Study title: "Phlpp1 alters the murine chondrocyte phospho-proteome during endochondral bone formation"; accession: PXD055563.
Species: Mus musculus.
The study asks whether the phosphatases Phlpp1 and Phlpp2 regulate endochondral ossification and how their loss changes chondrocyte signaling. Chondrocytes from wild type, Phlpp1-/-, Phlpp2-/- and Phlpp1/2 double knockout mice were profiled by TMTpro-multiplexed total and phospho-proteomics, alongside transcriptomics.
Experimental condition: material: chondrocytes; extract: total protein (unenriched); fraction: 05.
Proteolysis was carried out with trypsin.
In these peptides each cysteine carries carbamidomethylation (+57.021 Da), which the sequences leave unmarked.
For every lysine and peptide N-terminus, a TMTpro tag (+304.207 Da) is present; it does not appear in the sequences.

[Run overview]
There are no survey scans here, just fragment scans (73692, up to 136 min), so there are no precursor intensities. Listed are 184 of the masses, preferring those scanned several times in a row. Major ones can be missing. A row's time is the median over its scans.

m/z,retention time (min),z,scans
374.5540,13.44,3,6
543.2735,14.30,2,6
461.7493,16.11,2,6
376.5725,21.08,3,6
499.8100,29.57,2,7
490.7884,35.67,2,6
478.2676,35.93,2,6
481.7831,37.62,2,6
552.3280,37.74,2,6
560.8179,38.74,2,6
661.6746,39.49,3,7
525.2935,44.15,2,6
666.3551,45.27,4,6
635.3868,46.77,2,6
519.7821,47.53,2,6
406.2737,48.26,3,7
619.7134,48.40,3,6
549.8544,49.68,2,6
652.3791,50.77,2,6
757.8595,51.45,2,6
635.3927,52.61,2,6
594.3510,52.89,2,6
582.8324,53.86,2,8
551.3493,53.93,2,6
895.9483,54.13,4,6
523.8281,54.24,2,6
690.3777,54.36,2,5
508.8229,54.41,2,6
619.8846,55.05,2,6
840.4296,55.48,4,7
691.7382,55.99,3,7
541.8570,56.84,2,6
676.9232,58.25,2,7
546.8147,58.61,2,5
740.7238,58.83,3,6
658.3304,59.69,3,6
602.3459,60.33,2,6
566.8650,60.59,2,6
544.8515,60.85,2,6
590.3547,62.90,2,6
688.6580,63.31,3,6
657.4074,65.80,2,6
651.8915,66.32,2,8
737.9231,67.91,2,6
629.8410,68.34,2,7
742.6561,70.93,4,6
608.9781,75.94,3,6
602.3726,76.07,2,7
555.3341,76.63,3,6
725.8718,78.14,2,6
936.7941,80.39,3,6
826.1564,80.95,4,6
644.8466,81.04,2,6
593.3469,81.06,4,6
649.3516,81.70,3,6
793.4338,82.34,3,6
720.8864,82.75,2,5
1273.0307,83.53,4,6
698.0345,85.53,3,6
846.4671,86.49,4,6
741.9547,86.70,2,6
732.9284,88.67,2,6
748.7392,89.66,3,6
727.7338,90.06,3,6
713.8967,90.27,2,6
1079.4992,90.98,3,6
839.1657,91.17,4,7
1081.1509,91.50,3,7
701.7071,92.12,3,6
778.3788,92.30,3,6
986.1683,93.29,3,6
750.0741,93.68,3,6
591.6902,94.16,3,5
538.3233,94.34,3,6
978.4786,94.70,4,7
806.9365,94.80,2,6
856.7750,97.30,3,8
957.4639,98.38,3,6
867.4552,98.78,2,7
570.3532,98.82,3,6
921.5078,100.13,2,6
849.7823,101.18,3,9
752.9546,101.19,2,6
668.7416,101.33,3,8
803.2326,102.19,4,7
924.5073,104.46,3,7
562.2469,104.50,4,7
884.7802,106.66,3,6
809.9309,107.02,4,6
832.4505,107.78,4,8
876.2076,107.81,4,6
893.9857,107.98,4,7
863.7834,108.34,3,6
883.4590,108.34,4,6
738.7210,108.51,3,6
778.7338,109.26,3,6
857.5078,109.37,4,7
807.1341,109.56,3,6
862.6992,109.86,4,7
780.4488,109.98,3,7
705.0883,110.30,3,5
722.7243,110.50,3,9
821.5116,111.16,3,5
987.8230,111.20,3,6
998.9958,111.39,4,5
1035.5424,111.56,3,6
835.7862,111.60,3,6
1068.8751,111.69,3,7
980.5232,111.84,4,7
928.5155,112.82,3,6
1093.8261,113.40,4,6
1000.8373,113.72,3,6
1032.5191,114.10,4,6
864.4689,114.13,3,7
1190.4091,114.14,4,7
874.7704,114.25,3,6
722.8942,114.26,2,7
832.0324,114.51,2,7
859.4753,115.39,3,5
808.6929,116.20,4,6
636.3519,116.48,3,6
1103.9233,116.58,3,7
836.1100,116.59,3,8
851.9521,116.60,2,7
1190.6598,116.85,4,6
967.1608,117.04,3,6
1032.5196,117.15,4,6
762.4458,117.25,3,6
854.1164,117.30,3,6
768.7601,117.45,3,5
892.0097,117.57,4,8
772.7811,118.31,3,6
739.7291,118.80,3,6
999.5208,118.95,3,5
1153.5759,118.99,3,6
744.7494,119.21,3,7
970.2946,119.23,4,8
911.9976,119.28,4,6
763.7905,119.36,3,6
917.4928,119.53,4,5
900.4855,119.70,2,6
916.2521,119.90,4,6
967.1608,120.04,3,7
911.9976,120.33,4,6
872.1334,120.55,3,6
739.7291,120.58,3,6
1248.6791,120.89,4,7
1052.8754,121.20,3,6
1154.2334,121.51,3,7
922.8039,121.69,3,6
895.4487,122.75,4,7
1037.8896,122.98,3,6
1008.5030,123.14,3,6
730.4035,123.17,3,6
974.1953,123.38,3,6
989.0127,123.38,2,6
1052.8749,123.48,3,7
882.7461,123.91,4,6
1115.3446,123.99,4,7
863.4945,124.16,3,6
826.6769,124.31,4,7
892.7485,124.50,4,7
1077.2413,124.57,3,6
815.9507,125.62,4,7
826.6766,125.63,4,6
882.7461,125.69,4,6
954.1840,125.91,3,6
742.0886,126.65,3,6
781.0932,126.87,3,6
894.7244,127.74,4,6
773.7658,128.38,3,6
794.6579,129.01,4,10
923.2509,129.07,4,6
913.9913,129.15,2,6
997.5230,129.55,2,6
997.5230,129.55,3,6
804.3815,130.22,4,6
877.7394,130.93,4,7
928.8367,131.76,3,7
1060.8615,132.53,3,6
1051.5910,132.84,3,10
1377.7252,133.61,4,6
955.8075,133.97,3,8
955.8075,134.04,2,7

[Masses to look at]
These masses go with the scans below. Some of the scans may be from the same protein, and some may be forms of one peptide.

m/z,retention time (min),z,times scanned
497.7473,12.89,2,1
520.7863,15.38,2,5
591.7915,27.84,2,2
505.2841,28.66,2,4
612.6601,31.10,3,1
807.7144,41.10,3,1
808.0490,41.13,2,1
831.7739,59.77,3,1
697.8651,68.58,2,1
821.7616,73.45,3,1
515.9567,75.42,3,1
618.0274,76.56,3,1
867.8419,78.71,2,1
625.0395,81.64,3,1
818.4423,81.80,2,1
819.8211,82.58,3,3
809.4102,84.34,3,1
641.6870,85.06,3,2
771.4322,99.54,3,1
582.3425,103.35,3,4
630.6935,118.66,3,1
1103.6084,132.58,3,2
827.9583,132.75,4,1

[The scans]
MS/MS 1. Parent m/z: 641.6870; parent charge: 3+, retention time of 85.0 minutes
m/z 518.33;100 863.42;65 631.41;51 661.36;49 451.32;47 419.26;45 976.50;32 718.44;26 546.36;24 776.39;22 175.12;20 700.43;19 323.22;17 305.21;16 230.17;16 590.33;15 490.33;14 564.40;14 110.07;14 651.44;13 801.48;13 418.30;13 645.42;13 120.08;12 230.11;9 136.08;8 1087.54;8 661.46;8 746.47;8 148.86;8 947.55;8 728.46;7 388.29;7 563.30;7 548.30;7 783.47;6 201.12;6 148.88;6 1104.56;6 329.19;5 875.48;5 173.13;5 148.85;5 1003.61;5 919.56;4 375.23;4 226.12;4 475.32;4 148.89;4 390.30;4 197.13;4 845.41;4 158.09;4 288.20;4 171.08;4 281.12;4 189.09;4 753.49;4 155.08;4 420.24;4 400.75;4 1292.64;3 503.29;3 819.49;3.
Possible peptides:
- NVLSTQLSDASQSLR, probability 0.99
Protein: Golgb1 protein (Golgb1, B2RWW2)
Annotation: 158.09 = y(1)-NH3 | 171.08 = int. ST-H2O | 173.13 = int. LS-CO | 175.12 = y(1) | 189.09 = int. ST | 201.12 = int. LS | 230.11 = int. TQ | 288.20 = y(2) | 305.21 = cleaved tag | 375.23 = y(3) | 419.26 = b(1) | 490.33 = a(2) | 503.29 = y(4) | 518.33 = b(2) | 590.33 = y(5) | 631.41 = b(3) | 661.36 = y(6) | 700.43 = b(4)-H2O | 718.44 = b(4) | 776.39 = y(7) | 801.48 = b(5)-H2O | 819.49 = b(5) | 845.41 = y(8)-H2O | 863.42 = y(8) | 919.56 = a(6) | 947.55 = b(6) | 976.50 = y(9) | 1087.54 = y(10)-NH3 | 1104.56 = y(10) | 1292.64 = y(12)

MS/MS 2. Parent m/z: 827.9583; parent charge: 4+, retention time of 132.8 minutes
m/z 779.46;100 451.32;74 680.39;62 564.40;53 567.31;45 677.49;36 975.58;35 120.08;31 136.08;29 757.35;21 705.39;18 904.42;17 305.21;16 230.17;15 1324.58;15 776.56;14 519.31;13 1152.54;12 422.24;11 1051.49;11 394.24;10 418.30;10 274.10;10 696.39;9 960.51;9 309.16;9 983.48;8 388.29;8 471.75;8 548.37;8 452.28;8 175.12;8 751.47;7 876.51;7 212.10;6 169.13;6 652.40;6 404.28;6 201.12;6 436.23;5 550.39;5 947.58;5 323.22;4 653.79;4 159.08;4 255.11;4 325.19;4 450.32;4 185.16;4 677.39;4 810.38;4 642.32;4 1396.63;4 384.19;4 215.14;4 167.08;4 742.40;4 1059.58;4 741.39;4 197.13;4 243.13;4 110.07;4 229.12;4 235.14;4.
Possible peptides:
- FDLVPVPPNLYGDFFTGDAYVILK, probability 0.90
Protein: Gelsolin (Gsn, P13020)
Annotation: 120.08 = imm. F | 136.08 = imm. Y | 159.08 = int. TG | 169.13 = int. VP-CO | 197.13 = int. VP | 201.12 = int. DL-CO | 212.10 = int. PN | 229.12 = int. DL | 274.10 = int. TGD | 305.21 = cleaved tag | 309.16 = int. PPN | 325.19 = int. PNL | 422.24 = int. PPNL | 451.32 = y(1) | 452.28 = b(1) | 564.40 = y(2) | 567.31 = b(2) | 642.32 = int. PPNLYG | 652.40 = a(3) | 677.49 = y(3) | 680.39 = b(3) | 751.47 = a(4) | 776.56 = y(4) | 779.46 = b(4) | 876.51 = b(5) | 947.58 = a(6) | 975.58 = b(6)

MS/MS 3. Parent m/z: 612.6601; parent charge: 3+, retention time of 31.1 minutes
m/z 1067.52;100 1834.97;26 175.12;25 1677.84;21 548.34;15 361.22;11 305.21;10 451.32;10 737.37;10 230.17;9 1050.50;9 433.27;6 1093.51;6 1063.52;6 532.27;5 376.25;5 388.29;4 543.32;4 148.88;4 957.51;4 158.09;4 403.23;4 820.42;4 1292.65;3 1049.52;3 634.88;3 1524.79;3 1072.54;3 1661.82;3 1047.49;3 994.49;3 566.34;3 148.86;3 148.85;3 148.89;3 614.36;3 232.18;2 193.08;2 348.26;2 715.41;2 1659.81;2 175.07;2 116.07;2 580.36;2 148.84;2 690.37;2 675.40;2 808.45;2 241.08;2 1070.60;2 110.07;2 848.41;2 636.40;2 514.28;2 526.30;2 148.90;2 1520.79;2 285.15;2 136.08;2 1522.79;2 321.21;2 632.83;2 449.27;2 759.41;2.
Possible peptides:
- GGTSRDGGQTAPASIR as its M+1 isotope, probability 0.90
Protein: Gelsolin (Gsn, P13020)
Annotation: 158.09 = y(1)-NH3 | 175.12 = y(1) | 305.21 = cleaved tag | 526.30 = y(5)-NH3 | 543.32 = y(5) | 614.36 = y(6) | 715.41 = y(7) | 737.37 = y(15)^2+ | 957.51 = y(10) | 1072.54 = y(11) | 1292.65 = b(11) | 1834.97 = p

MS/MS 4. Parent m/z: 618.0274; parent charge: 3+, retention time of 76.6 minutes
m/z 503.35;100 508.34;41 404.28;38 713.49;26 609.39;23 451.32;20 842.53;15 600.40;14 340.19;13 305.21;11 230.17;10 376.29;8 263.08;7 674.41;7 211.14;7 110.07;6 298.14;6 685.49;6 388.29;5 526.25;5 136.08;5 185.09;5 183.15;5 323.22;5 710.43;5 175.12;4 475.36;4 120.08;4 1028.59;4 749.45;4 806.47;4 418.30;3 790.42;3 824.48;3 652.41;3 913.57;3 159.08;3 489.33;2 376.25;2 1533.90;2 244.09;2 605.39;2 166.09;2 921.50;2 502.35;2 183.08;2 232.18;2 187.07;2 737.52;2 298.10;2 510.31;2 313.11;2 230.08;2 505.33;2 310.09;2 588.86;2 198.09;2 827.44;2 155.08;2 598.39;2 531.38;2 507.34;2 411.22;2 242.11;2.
Possible peptides:
- VVPLEADGGTTGK, probability 0.99
Protein: Protein ELYS (Ahctf1, Q8CJF7)
Annotation: 159.08 = int. GT | 183.15 = int. PL-CO | 187.07 = int. AD | 211.14 = int. PL | 230.08 = int. DGG | 244.09 = int. ADG | 305.21 = cleaved tag | 340.19 = int. PLE | 376.29 = a(1) | 404.28 = b(1) | 411.22 = int. PLEA | 451.32 = y(1) | 475.36 = a(2) | 503.35 = b(2) | 508.34 = y(2) | 526.25 = int. PLEAD | 600.40 = b(3) | 609.39 = y(3) | 685.49 = a(4) | 710.43 = y(4) | 713.49 = b(4) | 749.45 = y(5)-H2O | 806.47 = y(6)-H2O | 824.48 = y(6) | 842.53 = b(5) | 913.57 = b(6) | 921.50 = y(7)-H2O | 1028.59 = b(7)

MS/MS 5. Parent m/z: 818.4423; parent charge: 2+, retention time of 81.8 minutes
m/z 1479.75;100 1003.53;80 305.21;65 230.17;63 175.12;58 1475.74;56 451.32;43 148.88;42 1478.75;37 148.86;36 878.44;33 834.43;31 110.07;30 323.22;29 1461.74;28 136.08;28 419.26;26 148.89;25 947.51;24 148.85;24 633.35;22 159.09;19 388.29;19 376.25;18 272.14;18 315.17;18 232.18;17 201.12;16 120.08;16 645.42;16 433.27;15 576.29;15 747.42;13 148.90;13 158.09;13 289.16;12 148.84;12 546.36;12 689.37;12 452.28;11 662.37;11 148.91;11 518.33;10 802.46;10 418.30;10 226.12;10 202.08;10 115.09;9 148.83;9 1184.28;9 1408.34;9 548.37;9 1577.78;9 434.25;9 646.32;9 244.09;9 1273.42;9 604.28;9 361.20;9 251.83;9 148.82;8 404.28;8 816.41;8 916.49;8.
Possible peptides:
- NVDSNLITWNR, probability 0.99
Protein: Pachytene checkpoint protein 2 homolog (Trip13, Q3UA06)
Annotation: 158.09 = y(1)-NH3 | 159.09 = imm. W | 175.12 = y(1) | 272.14 = y(2)-NH3 | 289.16 = y(2) | 305.21 = cleaved tag | 315.17 = int. SNL | 419.26 = b(1) | 518.33 = b(2) | 576.29 = y(4) | 633.35 = b(3) | 689.37 = y(5) | 802.46 = y(6) | 816.41 = b(5)-H2O | 834.43 = b(5) | 947.51 = b(6) | 1003.53 = y(8)

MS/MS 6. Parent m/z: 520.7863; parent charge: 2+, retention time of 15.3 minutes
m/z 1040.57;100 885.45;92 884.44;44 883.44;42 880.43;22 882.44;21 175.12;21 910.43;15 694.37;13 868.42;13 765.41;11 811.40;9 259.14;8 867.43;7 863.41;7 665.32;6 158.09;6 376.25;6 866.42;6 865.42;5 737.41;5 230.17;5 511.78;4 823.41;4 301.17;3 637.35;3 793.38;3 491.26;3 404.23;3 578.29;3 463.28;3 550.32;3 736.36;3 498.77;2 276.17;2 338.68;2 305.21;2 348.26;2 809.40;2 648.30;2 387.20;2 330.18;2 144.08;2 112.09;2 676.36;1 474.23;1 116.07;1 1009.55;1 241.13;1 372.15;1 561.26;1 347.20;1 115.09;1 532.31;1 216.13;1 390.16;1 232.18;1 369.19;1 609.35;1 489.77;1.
Possible peptides:
- ASSSGATR, probability 0.99
Protein: Gelsolin (Gsn, P13020)
Annotation: 112.09 = imm. R-NH3 | 158.09 = y(1)-NH3 | 175.12 = y(1) | 259.14 = y(2)-NH3 | 276.17 = y(2) | 305.21 = cleaved tag | 330.18 = y(3)-NH3 | 347.20 = y(3) | 348.26 = a(1) | 376.25 = b(1) | 387.20 = y(4)-NH3 | 404.23 = y(4) | 463.28 = b(2) | 474.23 = y(5)-NH3 | 491.26 = y(5) | 511.78 = p-H2O^2+ | 532.31 = b(3)-H2O | 550.32 = b(3) | 561.26 = y(6)-NH3 | 578.29 = y(6) | 609.35 = a(4) | 637.35 = b(4) | 648.30 = y(7)-NH3 | 665.32 = y(7) | 676.36 = b(5)-H2O | 694.37 = b(5) | 737.41 = a(6) | 765.41 = b(6) | 1040.57 = p

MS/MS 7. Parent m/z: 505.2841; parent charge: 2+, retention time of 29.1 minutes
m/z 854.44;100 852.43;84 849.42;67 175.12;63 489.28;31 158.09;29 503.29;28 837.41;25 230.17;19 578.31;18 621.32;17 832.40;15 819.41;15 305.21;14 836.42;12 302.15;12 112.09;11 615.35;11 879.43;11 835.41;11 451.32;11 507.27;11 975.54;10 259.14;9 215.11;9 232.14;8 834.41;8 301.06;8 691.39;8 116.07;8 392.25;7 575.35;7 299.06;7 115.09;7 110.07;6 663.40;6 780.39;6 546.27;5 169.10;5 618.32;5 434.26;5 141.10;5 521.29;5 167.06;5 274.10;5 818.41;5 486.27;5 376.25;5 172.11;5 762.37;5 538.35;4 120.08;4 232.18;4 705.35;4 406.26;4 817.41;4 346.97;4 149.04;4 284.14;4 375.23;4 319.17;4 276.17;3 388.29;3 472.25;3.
Possible peptides:
- SEGLSGR, probability 0.85
Protein: Pachytene checkpoint protein 2 homolog (Trip13, Q3UA06)
Annotation: 112.09 = imm. R-NH3 | 158.09 = y(1)-NH3 | 175.12 = y(1) | 215.11 = y(2)-NH3 | 232.14 = y(2) | 302.15 = y(3)-NH3 | 305.21 = cleaved tag | 319.17 = y(3) | 392.25 = b(1) | 472.25 = y(5)-NH3 | 489.28 = y(5) | 521.29 = b(2) | 578.31 = b(3) | 618.32 = y(6) | 663.40 = a(4) | 691.39 = b(4)

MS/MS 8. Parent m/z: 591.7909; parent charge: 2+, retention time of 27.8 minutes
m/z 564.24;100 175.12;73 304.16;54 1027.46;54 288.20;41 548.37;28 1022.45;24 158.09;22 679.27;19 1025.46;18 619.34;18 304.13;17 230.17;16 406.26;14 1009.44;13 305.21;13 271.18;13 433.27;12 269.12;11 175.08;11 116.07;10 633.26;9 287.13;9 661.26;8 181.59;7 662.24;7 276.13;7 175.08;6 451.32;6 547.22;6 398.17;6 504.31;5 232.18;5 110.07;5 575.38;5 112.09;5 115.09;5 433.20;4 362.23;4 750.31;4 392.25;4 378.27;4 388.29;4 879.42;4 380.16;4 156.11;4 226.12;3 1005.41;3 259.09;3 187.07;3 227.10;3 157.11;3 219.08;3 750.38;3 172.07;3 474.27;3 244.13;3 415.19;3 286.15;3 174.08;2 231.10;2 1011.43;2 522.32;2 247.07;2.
Possible peptides:
- QAN(deam)MEER, probability 0.99
Protein: Gelsolin (Gsn, P13020)
Annotation: 112.09 = imm. R-NH3 | 157.11 = y(1)-H2O | 158.09 = y(1)-NH3 | 175.12 = y(1) | 187.07 = int. AN(deam) | 219.08 = int. N(deam)M-CO | 231.10 = int. EE-CO | 247.07 = int. N(deam)M | 259.09 = int. EE | 286.15 = y(2)-H2O | 287.13 = y(2)-NH3 | 304.16 = y(2) | 305.21 = cleaved tag | 415.19 = y(3)-H2O | 433.20 = y(3) | 433.27 = b(1) | 504.31 = b(2) | 547.22 = y(4)-NH3 | 564.24 = y(4) | 619.34 = b(3) | 661.26 = y(5)-H2O | 662.24 = y(5)-NH3 | 679.27 = y(5) | 750.31 = y(6) | 750.38 = b(4) | 879.42 = b(5)

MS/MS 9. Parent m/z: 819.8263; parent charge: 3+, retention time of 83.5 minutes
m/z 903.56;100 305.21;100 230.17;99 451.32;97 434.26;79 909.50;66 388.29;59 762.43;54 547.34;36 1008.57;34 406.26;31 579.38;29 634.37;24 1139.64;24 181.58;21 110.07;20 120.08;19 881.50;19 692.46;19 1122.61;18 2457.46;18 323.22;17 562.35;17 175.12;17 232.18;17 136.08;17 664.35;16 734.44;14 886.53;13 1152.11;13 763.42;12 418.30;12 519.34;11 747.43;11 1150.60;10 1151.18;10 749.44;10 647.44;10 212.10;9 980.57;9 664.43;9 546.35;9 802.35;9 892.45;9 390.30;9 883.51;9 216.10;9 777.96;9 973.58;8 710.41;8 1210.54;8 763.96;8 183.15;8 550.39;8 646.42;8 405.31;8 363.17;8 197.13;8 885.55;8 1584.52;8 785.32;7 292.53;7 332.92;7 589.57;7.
Possible peptides:
- EISQFVNKPNLQK, probability 0.99
Protein: Golgb1 protein (Golgb1, B2RWW2)
Annotation: 120.08 = imm. F | 212.10 = int. PN | 216.10 = int. SQ | 305.21 = cleaved tag | 363.17 = int. SQF | 406.26 = a(1) | 434.26 = b(1) | 451.32 = y(1) | 519.34 = a(2) | 547.34 = b(2) | 562.35 = y(2)-NH3 | 579.38 = y(2) | 634.37 = b(3) | 646.42 = int. VNK | 692.46 = y(3) | 734.44 = a(4) | 762.43 = b(4) | 777.96 = b(8)^2+ | 881.50 = a(5) | 883.51 = b(10)^2+ | 886.53 = y(5)-NH3 | 903.56 = y(5) | 909.50 = b(5) | 980.57 = a(6) | 1008.57 = b(6) | 1122.61 = b(7) | 2457.46 = p

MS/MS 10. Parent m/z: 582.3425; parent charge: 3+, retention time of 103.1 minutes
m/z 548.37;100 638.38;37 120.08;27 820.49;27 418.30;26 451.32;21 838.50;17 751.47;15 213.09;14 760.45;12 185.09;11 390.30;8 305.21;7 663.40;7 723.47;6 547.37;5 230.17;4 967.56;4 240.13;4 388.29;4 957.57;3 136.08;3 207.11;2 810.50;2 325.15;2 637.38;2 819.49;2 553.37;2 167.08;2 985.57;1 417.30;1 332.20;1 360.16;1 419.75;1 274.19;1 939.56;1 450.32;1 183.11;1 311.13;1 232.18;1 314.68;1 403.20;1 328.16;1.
Possible peptides:
- IYGISFPDPK, probability 0.99
Protein: Threonine--tRNA ligase 1, cytoplasmic (Tars1, Q9D0R2)
Annotation: 120.08 = imm. F | 136.08 = imm. Y | 185.09 = int. PD-CO | 213.09 = int. PD | 305.21 = cleaved tag | 332.20 = y(3)^2+ | 360.16 = int. FPD | 390.30 = a(1) | 418.30 = b(1) | 451.32 = y(1) | 548.37 = y(2) | 553.37 = a(2) | 638.38 = b(3) | 663.40 = y(3) | 723.47 = a(4) | 751.47 = b(4) | 760.45 = y(4) | 810.50 = a(5) | 820.49 = b(5)-H2O | 838.50 = b(5) | 957.57 = a(6) | 967.56 = b(6)-H2O | 985.57 = b(6)

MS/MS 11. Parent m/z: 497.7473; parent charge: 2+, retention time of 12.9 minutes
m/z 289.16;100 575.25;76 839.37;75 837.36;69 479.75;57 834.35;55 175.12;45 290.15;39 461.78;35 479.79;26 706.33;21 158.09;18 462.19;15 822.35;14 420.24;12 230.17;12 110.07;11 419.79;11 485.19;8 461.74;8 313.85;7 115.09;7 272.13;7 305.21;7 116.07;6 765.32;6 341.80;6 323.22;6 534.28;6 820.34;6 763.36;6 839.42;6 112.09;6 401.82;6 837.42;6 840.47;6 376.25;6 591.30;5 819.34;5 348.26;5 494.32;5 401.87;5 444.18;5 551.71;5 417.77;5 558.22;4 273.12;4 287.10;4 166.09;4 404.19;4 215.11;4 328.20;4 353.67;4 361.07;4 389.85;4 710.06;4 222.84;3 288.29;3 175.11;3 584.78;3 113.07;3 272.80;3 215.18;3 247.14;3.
Possible peptides:
- DGGGDGGR, probability 0.99
Protein: Threonine--tRNA ligase 1, cytoplasmic (Tars1, Q9D0R2)
Annotation: 112.09 = imm. R-NH3 | 158.09 = y(1)-NH3 | 175.12 = y(1) | 215.11 = y(2)-NH3 | 272.13 = y(3)-NH3 | 287.10 = int. GGGD | 289.16 = y(3) | 305.21 = cleaved tag | 404.19 = y(4) | 420.24 = b(1) | 444.18 = y(5)-NH3 | 534.28 = b(3) | 558.22 = y(7)-NH3 | 575.25 = y(7) | 591.30 = b(4) | 706.33 = b(5) | 763.36 = b(6)

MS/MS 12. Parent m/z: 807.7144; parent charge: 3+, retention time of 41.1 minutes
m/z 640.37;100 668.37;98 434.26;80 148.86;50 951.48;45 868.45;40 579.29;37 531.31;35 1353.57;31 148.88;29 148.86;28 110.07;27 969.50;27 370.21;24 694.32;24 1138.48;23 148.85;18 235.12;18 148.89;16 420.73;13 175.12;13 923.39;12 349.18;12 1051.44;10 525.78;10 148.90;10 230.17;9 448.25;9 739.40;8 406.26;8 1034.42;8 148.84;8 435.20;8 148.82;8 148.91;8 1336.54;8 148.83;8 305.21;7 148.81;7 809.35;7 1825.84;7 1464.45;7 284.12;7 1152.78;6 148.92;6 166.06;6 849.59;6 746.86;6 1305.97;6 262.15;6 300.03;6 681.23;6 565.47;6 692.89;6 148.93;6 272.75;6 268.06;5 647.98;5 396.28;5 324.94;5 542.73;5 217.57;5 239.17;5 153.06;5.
Possible peptides:
- EPHAETVNTSQNDDMVSSR, probability 0.99
Protein: Protein ELYS (Ahctf1, Q8CJF7)
Annotation: 110.07 = imm. H | 175.12 = y(1) | 235.12 = int. PH | 262.15 = y(2) | 305.21 = cleaved tag | 349.18 = y(3) | 370.21 = b(4)^2+ | 406.26 = a(1) | 434.26 = b(1) | 435.20 = int. PHAE | 448.25 = y(4) | 525.78 = b(7)-H2O^2+ | 531.31 = b(2) | 579.29 = y(5) | 640.37 = a(3) | 668.37 = b(3) | 694.32 = y(6) | 739.40 = b(4) | 809.35 = y(7) | 868.45 = b(5) | 923.39 = y(8) | 951.48 = b(6)-H2O | 969.50 = b(6) | 1034.42 = y(9)-NH3 | 1051.44 = y(9) | 1138.48 = y(10) | 1336.54 = y(12)-NH3 | 1353.57 = y(12)

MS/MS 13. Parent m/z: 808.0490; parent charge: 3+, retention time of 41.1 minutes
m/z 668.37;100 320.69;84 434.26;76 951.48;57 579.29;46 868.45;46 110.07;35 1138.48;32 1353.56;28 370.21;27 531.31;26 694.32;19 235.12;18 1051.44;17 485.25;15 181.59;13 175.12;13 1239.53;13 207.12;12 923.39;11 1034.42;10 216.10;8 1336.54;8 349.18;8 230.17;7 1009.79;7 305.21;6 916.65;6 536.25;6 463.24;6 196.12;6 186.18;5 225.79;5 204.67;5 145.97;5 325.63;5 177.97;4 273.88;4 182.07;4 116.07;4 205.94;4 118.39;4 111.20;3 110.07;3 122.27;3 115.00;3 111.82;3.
Possible peptides:
- EPHAETVNTSQNDDMVSSR as its M+1 isotope, probability 0.99
Protein: Protein ELYS (Ahctf1, Q8CJF7)
Annotation: 110.07 = imm. H | 175.12 = y(1) | 207.12 = int. PH-CO | 216.10 = int. NT | 235.12 = int. PH | 305.21 = cleaved tag | 349.18 = y(3) | 370.21 = b(4)^2+ | 434.26 = b(1) | 485.25 = b(6)^2+ | 531.31 = b(2) | 536.25 = int. PHAET | 579.29 = y(5) | 668.37 = b(3) | 694.32 = y(6) | 868.45 = b(5) | 923.39 = y(8) | 951.48 = b(6)-H2O | 1034.42 = y(9)-NH3 | 1051.44 = y(9) | 1138.48 = y(10) | 1239.53 = y(11) | 1336.54 = y(12)-NH3 | 1353.56 = y(12)

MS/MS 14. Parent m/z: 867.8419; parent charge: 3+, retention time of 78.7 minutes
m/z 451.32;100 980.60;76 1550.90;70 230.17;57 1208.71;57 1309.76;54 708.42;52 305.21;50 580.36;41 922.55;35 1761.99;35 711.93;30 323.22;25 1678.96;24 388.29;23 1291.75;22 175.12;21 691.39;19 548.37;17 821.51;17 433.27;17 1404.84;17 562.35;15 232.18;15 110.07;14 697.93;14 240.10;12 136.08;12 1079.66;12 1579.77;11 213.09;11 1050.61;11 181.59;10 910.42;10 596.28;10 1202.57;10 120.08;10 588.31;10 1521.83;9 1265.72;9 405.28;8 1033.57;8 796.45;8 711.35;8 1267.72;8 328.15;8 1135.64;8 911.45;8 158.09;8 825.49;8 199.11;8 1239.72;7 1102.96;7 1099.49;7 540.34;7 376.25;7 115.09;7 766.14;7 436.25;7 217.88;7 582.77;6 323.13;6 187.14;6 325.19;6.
Possible peptides:
- QKDVETLQQTIQEK as its M+1 isotope, probability 0.99
Protein: Golgb1 protein (Golgb1, B2RWW2)
Annotation: 305.21 = cleaved tag | 405.28 = a(1) | 433.27 = b(1) | 451.32 = y(1) | 540.34 = b(4)^2+ | 562.35 = y(2)-H2O | 580.36 = y(2) | 691.39 = y(3)-NH3 | 708.42 = y(3) | 711.93 = b(7)^2+ | 821.51 = y(4) | 922.55 = y(5) | 980.60 = b(3) | 1050.61 = y(6) | 1079.66 = b(4) | 1208.71 = b(5) | 1291.75 = y(8) | 1309.76 = b(6) | 1404.84 = b(7)-H2O | 1521.83 = y(10) | 1550.90 = b(8) | 1678.96 = b(9) | 1761.99 = b(10)-H2O

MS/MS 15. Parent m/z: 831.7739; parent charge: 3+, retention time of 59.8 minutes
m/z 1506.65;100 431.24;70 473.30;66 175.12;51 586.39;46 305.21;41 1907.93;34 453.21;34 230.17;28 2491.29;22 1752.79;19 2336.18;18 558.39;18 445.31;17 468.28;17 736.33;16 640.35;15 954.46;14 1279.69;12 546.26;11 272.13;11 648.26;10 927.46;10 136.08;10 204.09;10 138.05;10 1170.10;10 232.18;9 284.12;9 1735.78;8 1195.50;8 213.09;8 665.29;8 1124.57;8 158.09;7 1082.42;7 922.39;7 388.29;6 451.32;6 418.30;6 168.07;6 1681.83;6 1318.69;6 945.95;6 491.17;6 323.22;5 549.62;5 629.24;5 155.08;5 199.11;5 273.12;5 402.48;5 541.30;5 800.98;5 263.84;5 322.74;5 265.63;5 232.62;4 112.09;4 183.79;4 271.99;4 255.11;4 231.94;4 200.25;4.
Possible peptides:
- PALPEGTEDTAKEDAANR, probability 0.90
Protein: Gelsolin (Gsn, P13020)
Annotation: 112.09 = imm. R-NH3 | 158.09 = y(1)-NH3 | 175.12 = y(1) | 272.13 = y(2)-NH3 | 284.12 = int. PEG | 305.21 = cleaved tag | 431.24 = y(4) | 445.31 = a(2) | 473.30 = b(2) | 546.26 = y(5) | 558.39 = a(3) | 586.39 = b(3) | 629.24 = int. PEGTED | 640.35 = y(9)^2+ | 945.95 = y(15)-NH3^2+ | 954.46 = y(15)^2+ | 1279.69 = y(9) | 1681.83 = y(13) | 1907.93 = y(15)

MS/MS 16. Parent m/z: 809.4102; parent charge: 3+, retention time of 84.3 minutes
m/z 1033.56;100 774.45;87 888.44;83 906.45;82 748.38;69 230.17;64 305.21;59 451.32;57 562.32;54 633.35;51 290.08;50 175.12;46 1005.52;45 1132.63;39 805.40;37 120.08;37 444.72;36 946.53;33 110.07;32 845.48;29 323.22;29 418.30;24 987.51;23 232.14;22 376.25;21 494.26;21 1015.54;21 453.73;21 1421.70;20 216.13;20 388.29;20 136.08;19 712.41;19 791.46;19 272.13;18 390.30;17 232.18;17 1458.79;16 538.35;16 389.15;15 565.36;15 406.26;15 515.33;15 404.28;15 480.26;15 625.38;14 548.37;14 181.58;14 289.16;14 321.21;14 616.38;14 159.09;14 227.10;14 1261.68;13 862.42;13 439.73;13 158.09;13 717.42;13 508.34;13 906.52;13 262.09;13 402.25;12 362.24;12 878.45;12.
Possible peptides:
- AGEADGTVCEVSTAGTTLLNR, probability 0.99
Protein: Golgb1 protein (Golgb1, B2RWW2)
Annotation: 158.09 = y(1)-NH3 | 175.12 = y(1) | 262.09 = int. CE-CO | 272.13 = y(2)-NH3 | 289.16 = y(2) | 290.08 = int. CE | 305.21 = cleaved tag | 376.25 = b(1) | 389.15 = int. VCE | 402.25 = y(3) | 515.33 = y(4) | 562.32 = b(3) | 616.38 = y(5) | 633.35 = b(4) | 717.42 = y(6) | 748.38 = b(5) | 774.45 = y(7) | 805.40 = b(6) | 845.48 = y(8) | 878.45 = a(7) | 888.44 = b(7)-H2O | 906.45 = b(7) | 946.53 = y(9) | 987.51 = b(8)-H2O | 1005.52 = b(8) | 1033.56 = y(10) | 1132.63 = y(11) | 1261.68 = y(12) | 1421.70 = y(13)

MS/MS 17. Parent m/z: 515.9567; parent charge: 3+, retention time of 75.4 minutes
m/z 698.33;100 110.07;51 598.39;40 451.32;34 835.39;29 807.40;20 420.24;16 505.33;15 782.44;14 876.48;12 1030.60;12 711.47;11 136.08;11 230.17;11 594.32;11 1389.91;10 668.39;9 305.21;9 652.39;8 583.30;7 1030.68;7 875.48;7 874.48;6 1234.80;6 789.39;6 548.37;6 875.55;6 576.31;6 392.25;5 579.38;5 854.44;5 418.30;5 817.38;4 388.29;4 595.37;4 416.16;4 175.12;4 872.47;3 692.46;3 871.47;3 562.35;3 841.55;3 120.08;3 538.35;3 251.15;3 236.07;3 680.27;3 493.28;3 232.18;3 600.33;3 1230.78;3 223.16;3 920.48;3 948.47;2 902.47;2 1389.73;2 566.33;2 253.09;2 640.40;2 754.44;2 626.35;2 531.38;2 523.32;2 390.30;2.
Possible peptides:
- DYDHLFK, probability 0.99
Protein: Ras-related protein Rab-35 (Rab35, Q6PHN9)
Annotation: 110.07 = imm. H | 120.08 = imm. F | 136.08 = imm. Y | 223.16 = int. HL-CO | 251.15 = int. HL | 253.09 = int. DH | 305.21 = cleaved tag | 392.25 = a(1) | 416.16 = int. YDH | 420.24 = b(1) | 451.32 = y(1) | 583.30 = b(2) | 598.39 = y(2) | 698.33 = b(3) | 711.47 = y(3) | 807.40 = a(4) | 817.38 = b(4)-H2O | 835.39 = b(4) | 920.48 = a(5) | 948.47 = b(5)

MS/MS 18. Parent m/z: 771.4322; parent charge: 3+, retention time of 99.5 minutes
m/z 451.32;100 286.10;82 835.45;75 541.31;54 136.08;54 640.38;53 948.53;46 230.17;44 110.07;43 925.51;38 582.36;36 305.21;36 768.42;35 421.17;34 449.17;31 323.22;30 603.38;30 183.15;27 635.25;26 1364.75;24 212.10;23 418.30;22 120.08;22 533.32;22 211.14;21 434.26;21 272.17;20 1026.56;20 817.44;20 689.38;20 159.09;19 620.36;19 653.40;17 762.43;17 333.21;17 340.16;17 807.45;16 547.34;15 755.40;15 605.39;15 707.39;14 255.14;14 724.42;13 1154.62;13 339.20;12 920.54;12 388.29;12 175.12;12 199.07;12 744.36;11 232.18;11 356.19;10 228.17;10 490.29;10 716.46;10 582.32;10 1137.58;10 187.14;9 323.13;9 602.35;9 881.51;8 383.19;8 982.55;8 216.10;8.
Possible peptides:
- LDSSQLPLQTGLDVPATPR, probability 0.99
Protein: Protein ELYS (Ahctf1, Q8CJF7)
Annotation: 175.12 = y(1) | 255.14 = y(2)-NH3 | 272.17 = y(2) | 305.21 = cleaved tag | 339.20 = int. QLP | 356.19 = y(3)-NH3 | 383.19 = int. DVPA | 418.30 = b(1) | 533.32 = b(2) | 541.31 = y(5) | 602.35 = b(3)-H2O | 620.36 = b(3) | 640.38 = y(6) | 689.38 = b(4)-H2O | 707.39 = b(4) | 755.40 = y(7) | 807.45 = a(5) | 817.44 = b(5)-H2O | 835.45 = b(5) | 920.54 = a(6) | 925.51 = y(9) | 948.53 = b(6) | 1026.56 = y(10) | 1137.58 = y(11)-NH3 | 1154.62 = y(11) | 1364.75 = y(13)

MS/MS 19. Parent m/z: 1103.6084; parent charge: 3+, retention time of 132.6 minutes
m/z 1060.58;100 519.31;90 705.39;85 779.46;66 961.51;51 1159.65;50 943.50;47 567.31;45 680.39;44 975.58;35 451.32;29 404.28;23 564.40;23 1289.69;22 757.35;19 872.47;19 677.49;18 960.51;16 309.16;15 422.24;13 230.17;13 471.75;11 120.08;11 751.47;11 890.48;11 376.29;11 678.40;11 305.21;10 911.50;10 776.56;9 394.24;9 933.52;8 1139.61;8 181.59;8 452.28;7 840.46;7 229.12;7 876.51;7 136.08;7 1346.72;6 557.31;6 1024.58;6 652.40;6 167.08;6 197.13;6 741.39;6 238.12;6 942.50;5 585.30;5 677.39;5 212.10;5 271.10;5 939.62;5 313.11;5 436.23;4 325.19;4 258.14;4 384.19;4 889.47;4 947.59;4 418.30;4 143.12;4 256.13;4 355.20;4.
The same neutral mass as scan 2, at another charge and at about the same time. The peaks in common include scan 2's b(3), b(4), b(5), b(6), y(1), y(2), y(3) and y(4).
Possible peptides:
- FDLVPVPPNLYGDFFTGDAYVILK, probability 0.90
Protein: Gelsolin (Gsn, P13020)
Annotation: 120.08 = imm. F | 136.08 = imm. Y | 305.21 = cleaved tag | 309.16 = int. PPN | 325.19 = int. PNL | 422.24 = int. PPNL | 451.32 = y(1) | 452.28 = b(1) | 564.40 = y(2) | 567.31 = b(2) | 585.30 = int. PPNLY | 652.40 = a(3) | 677.49 = y(3) | 680.39 = b(3) | 751.47 = a(4) | 776.56 = y(4) | 779.46 = b(4) | 876.51 = b(5) | 939.62 = y(5) | 947.59 = a(6) | 975.58 = b(6)

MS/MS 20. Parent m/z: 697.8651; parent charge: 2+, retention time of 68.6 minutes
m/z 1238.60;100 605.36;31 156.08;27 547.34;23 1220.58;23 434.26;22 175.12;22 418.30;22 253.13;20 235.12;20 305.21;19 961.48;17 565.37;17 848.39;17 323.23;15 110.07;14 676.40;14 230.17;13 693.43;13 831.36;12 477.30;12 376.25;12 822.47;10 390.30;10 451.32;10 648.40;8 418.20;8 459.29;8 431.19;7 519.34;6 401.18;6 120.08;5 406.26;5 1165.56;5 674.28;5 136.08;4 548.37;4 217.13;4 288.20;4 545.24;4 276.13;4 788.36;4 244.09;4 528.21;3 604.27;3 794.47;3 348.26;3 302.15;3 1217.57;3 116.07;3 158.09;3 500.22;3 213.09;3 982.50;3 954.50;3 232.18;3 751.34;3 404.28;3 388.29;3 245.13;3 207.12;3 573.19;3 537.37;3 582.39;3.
Possible peptides:
- EIPFGENER, probability 0.99
Protein: Golgb1 protein (Golgb1, B2RWW2)
Annotation: 120.08 = imm. F | 158.09 = y(1)-NH3 | 175.12 = y(1) | 302.15 = int. PFG | 305.21 = cleaved tag | 401.18 = y(3)-NH3 | 406.26 = a(1) | 418.20 = y(3) | 431.19 = int. PFGE | 434.26 = b(1) | 519.34 = a(2) | 545.24 = int. PFGEN | 547.34 = b(2) | 604.27 = y(5) | 674.28 = int. PFGENE | 751.34 = y(6) | 831.36 = y(7)-NH3 | 848.39 = y(7) | 961.48 = y(8)

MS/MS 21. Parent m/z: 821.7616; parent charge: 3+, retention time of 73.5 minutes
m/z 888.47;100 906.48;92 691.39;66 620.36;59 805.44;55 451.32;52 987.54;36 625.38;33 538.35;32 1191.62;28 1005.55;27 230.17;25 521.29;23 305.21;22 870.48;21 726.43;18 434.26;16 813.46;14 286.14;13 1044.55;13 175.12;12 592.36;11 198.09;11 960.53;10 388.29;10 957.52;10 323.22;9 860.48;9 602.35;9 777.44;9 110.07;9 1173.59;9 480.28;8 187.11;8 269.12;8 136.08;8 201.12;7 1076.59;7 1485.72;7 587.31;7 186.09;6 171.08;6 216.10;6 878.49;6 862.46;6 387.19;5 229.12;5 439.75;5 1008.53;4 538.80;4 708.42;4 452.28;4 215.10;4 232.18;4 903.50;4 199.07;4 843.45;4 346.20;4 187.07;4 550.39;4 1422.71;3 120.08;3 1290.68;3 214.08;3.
Possible peptides:
- ESVANTVADVESSGSTSSK, probability 0.99
Protein: Protein ELYS (Ahctf1, Q8CJF7)
Annotation: 186.09 = int. AN | 187.07 = int. AD | 187.11 = int. SV | 198.09 = int. NT-H2O | 201.12 = int. TV | 215.10 = int. DV | 216.10 = int. NT | 229.12 = int. VE | 286.14 = int. VAD | 305.21 = cleaved tag | 387.19 = int. TVAD | 434.26 = b(1) | 451.32 = y(1) | 521.29 = b(2) | 538.35 = y(2) | 592.36 = a(3) | 602.35 = b(3)-H2O | 620.36 = b(3) | 625.38 = y(3) | 691.39 = b(4) | 708.42 = y(4)-H2O | 726.43 = y(4) | 777.44 = a(5) | 805.44 = b(5) | 813.46 = y(5) | 870.48 = y(6) | 878.49 = a(6) | 888.47 = b(6)-H2O | 906.48 = b(6) | 957.52 = y(7) | 987.54 = b(7)-H2O | 1005.55 = b(7) | 1044.55 = y(8) | 1076.59 = b(8) | 1173.59 = y(9) | 1191.62 = b(9) | 1290.68 = b(10)

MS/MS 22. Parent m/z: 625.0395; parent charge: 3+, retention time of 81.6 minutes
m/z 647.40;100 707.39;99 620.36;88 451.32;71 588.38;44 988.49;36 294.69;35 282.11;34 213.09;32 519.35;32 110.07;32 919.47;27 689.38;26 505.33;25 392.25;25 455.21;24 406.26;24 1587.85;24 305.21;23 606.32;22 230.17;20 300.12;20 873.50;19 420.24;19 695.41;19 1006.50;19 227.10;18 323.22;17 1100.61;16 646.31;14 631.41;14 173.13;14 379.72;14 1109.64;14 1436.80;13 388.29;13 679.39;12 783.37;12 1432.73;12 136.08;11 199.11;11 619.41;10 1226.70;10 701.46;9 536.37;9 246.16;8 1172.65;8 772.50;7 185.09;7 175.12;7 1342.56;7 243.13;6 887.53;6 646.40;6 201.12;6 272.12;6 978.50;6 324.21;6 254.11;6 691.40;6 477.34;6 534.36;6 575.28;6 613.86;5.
Possible peptides:
- TLQPELDALHK, probability 0.99
Protein: Golgb1 protein (Golgb1, B2RWW2)
Annotation: 110.07 = imm. H | 294.69 = y(2)^2+ | 305.21 = cleaved tag | 406.26 = b(1) | 451.32 = y(1) | 455.21 = int. PELD | 519.35 = b(2) | 588.38 = y(2) | 613.86 = y(8)^2+ | 619.41 = a(3) | 647.40 = b(3) | 701.46 = y(3) | 772.50 = y(4) | 873.50 = b(5) | 887.53 = y(5) | 1172.65 = b(8) | 1226.70 = y(8)

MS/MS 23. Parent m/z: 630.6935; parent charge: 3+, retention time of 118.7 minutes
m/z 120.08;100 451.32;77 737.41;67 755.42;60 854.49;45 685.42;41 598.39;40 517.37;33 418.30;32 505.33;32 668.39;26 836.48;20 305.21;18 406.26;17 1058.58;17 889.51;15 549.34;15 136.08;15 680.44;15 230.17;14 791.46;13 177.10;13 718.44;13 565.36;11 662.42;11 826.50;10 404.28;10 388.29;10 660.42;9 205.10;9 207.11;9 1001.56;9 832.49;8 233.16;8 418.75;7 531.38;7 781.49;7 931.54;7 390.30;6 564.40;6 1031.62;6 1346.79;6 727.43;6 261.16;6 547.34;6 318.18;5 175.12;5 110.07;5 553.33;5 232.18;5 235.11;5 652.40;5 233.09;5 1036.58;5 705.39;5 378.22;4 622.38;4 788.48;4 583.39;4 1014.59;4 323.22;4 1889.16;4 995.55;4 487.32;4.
Possible peptides:
- TVYSVFGFSFK, probability 0.99
Protein: Threonine--tRNA ligase 1, cytoplasmic (Tars1, Q9D0R2)
Annotation: 120.08 = imm. F | 136.08 = imm. Y | 177.10 = int. FG-CO | 205.10 = int. FG | 207.11 = int. FS-CO | 235.11 = int. FS | 305.21 = cleaved tag | 406.26 = b(1) | 451.32 = y(1) | 487.32 = b(2)-H2O | 505.33 = b(2) | 598.39 = y(2) | 668.39 = b(3) | 685.42 = y(3) | 727.43 = a(4) | 737.41 = b(4)-H2O | 755.42 = b(4) | 826.50 = a(5) | 832.49 = y(4) | 836.48 = b(5)-H2O | 854.49 = b(5) | 889.51 = y(5) | 1001.56 = b(6) | 1036.58 = y(6) | 1058.58 = b(7)

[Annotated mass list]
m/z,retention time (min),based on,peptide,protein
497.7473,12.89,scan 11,DGGGDGGR,Tars1
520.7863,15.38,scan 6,ASSSGATR,Gsn
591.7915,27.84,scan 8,QAN(deam)MEER,Gsn
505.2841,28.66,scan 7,SEGLSGR,Trip13
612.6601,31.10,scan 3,GGTSRDGGQTAPASIR as its M+1 isotope,Gsn
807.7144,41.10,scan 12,EPHAETVNTSQNDDMVSSR,Ahctf1
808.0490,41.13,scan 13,EPHAETVNTSQNDDMVSSR as its M+1 isotope,Ahctf1
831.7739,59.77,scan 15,PALPEGTEDTAKEDAANR,Gsn
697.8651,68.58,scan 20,EIPFGENER,Golgb1
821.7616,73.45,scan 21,ESVANTVADVESSGSTSSK,Ahctf1
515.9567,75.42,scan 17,DYDHLFK,Rab35
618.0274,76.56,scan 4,VVPLEADGGTTGK,Ahctf1
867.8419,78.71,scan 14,QKDVETLQQTIQEK as its M+1 isotope,Golgb1
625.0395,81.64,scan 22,TLQPELDALHK,Golgb1
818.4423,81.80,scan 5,NVDSNLITWNR,Trip13
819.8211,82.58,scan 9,EISQFVNKPNLQK,Golgb1
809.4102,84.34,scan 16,AGEADGTVCEVSTAGTTLLNR,Golgb1
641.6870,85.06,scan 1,NVLSTQLSDASQSLR,Golgb1
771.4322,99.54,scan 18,LDSSQLPLQTGLDVPATPR,Ahctf1
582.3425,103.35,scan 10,IYGISFPDPK,Tars1
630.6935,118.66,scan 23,TVYSVFGFSFK,Tars1
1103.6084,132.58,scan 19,FDLVPVPPNLYGDFFTGDAYVILK,Gsn
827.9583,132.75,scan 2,FDLVPVPPNLYGDFFTGDAYVILK,Gsn

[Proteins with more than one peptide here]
- Scans 1, 9, 14, 16, 20 and 22: 6 peptides of Golgb1 protein (Golgb1, B2RWW2). These scans cover residues 441-453, 525-545, 887-900, 1020-1028, 1378-1388 and 3042-3056 of its 3238 residues.
- Scans 2, 3, 6, 8, 15 and 19: 5 peptides of Gelsolin (Gsn, P13020). These scans cover residues 74-97, 276-293, 347-353, 547-562 and 568-575 of its 780 residues.
- Scans 4, 12, 13, 18 and 21: 4 peptides of Protein ELYS (Ahctf1, Q8CJF7). These scans cover residues 1452-1470, 1716-1734, 1938-1956 and 1964-1976 of its 2243 residues.
- Scans 5 and 7: 2 peptides of Pachytene checkpoint protein 2 homolog (Trip13, Q3UA06). These scans cover residues 163-173 and 380-386 of its 432 residues.
- Scans 10, 11 and 23: 3 peptides of Threonine--tRNA ligase 1, cytoplasmic (Tars1, Q9D0R2). These scans cover residues 36-43, 296-305 and 484-494 of its 722 residues.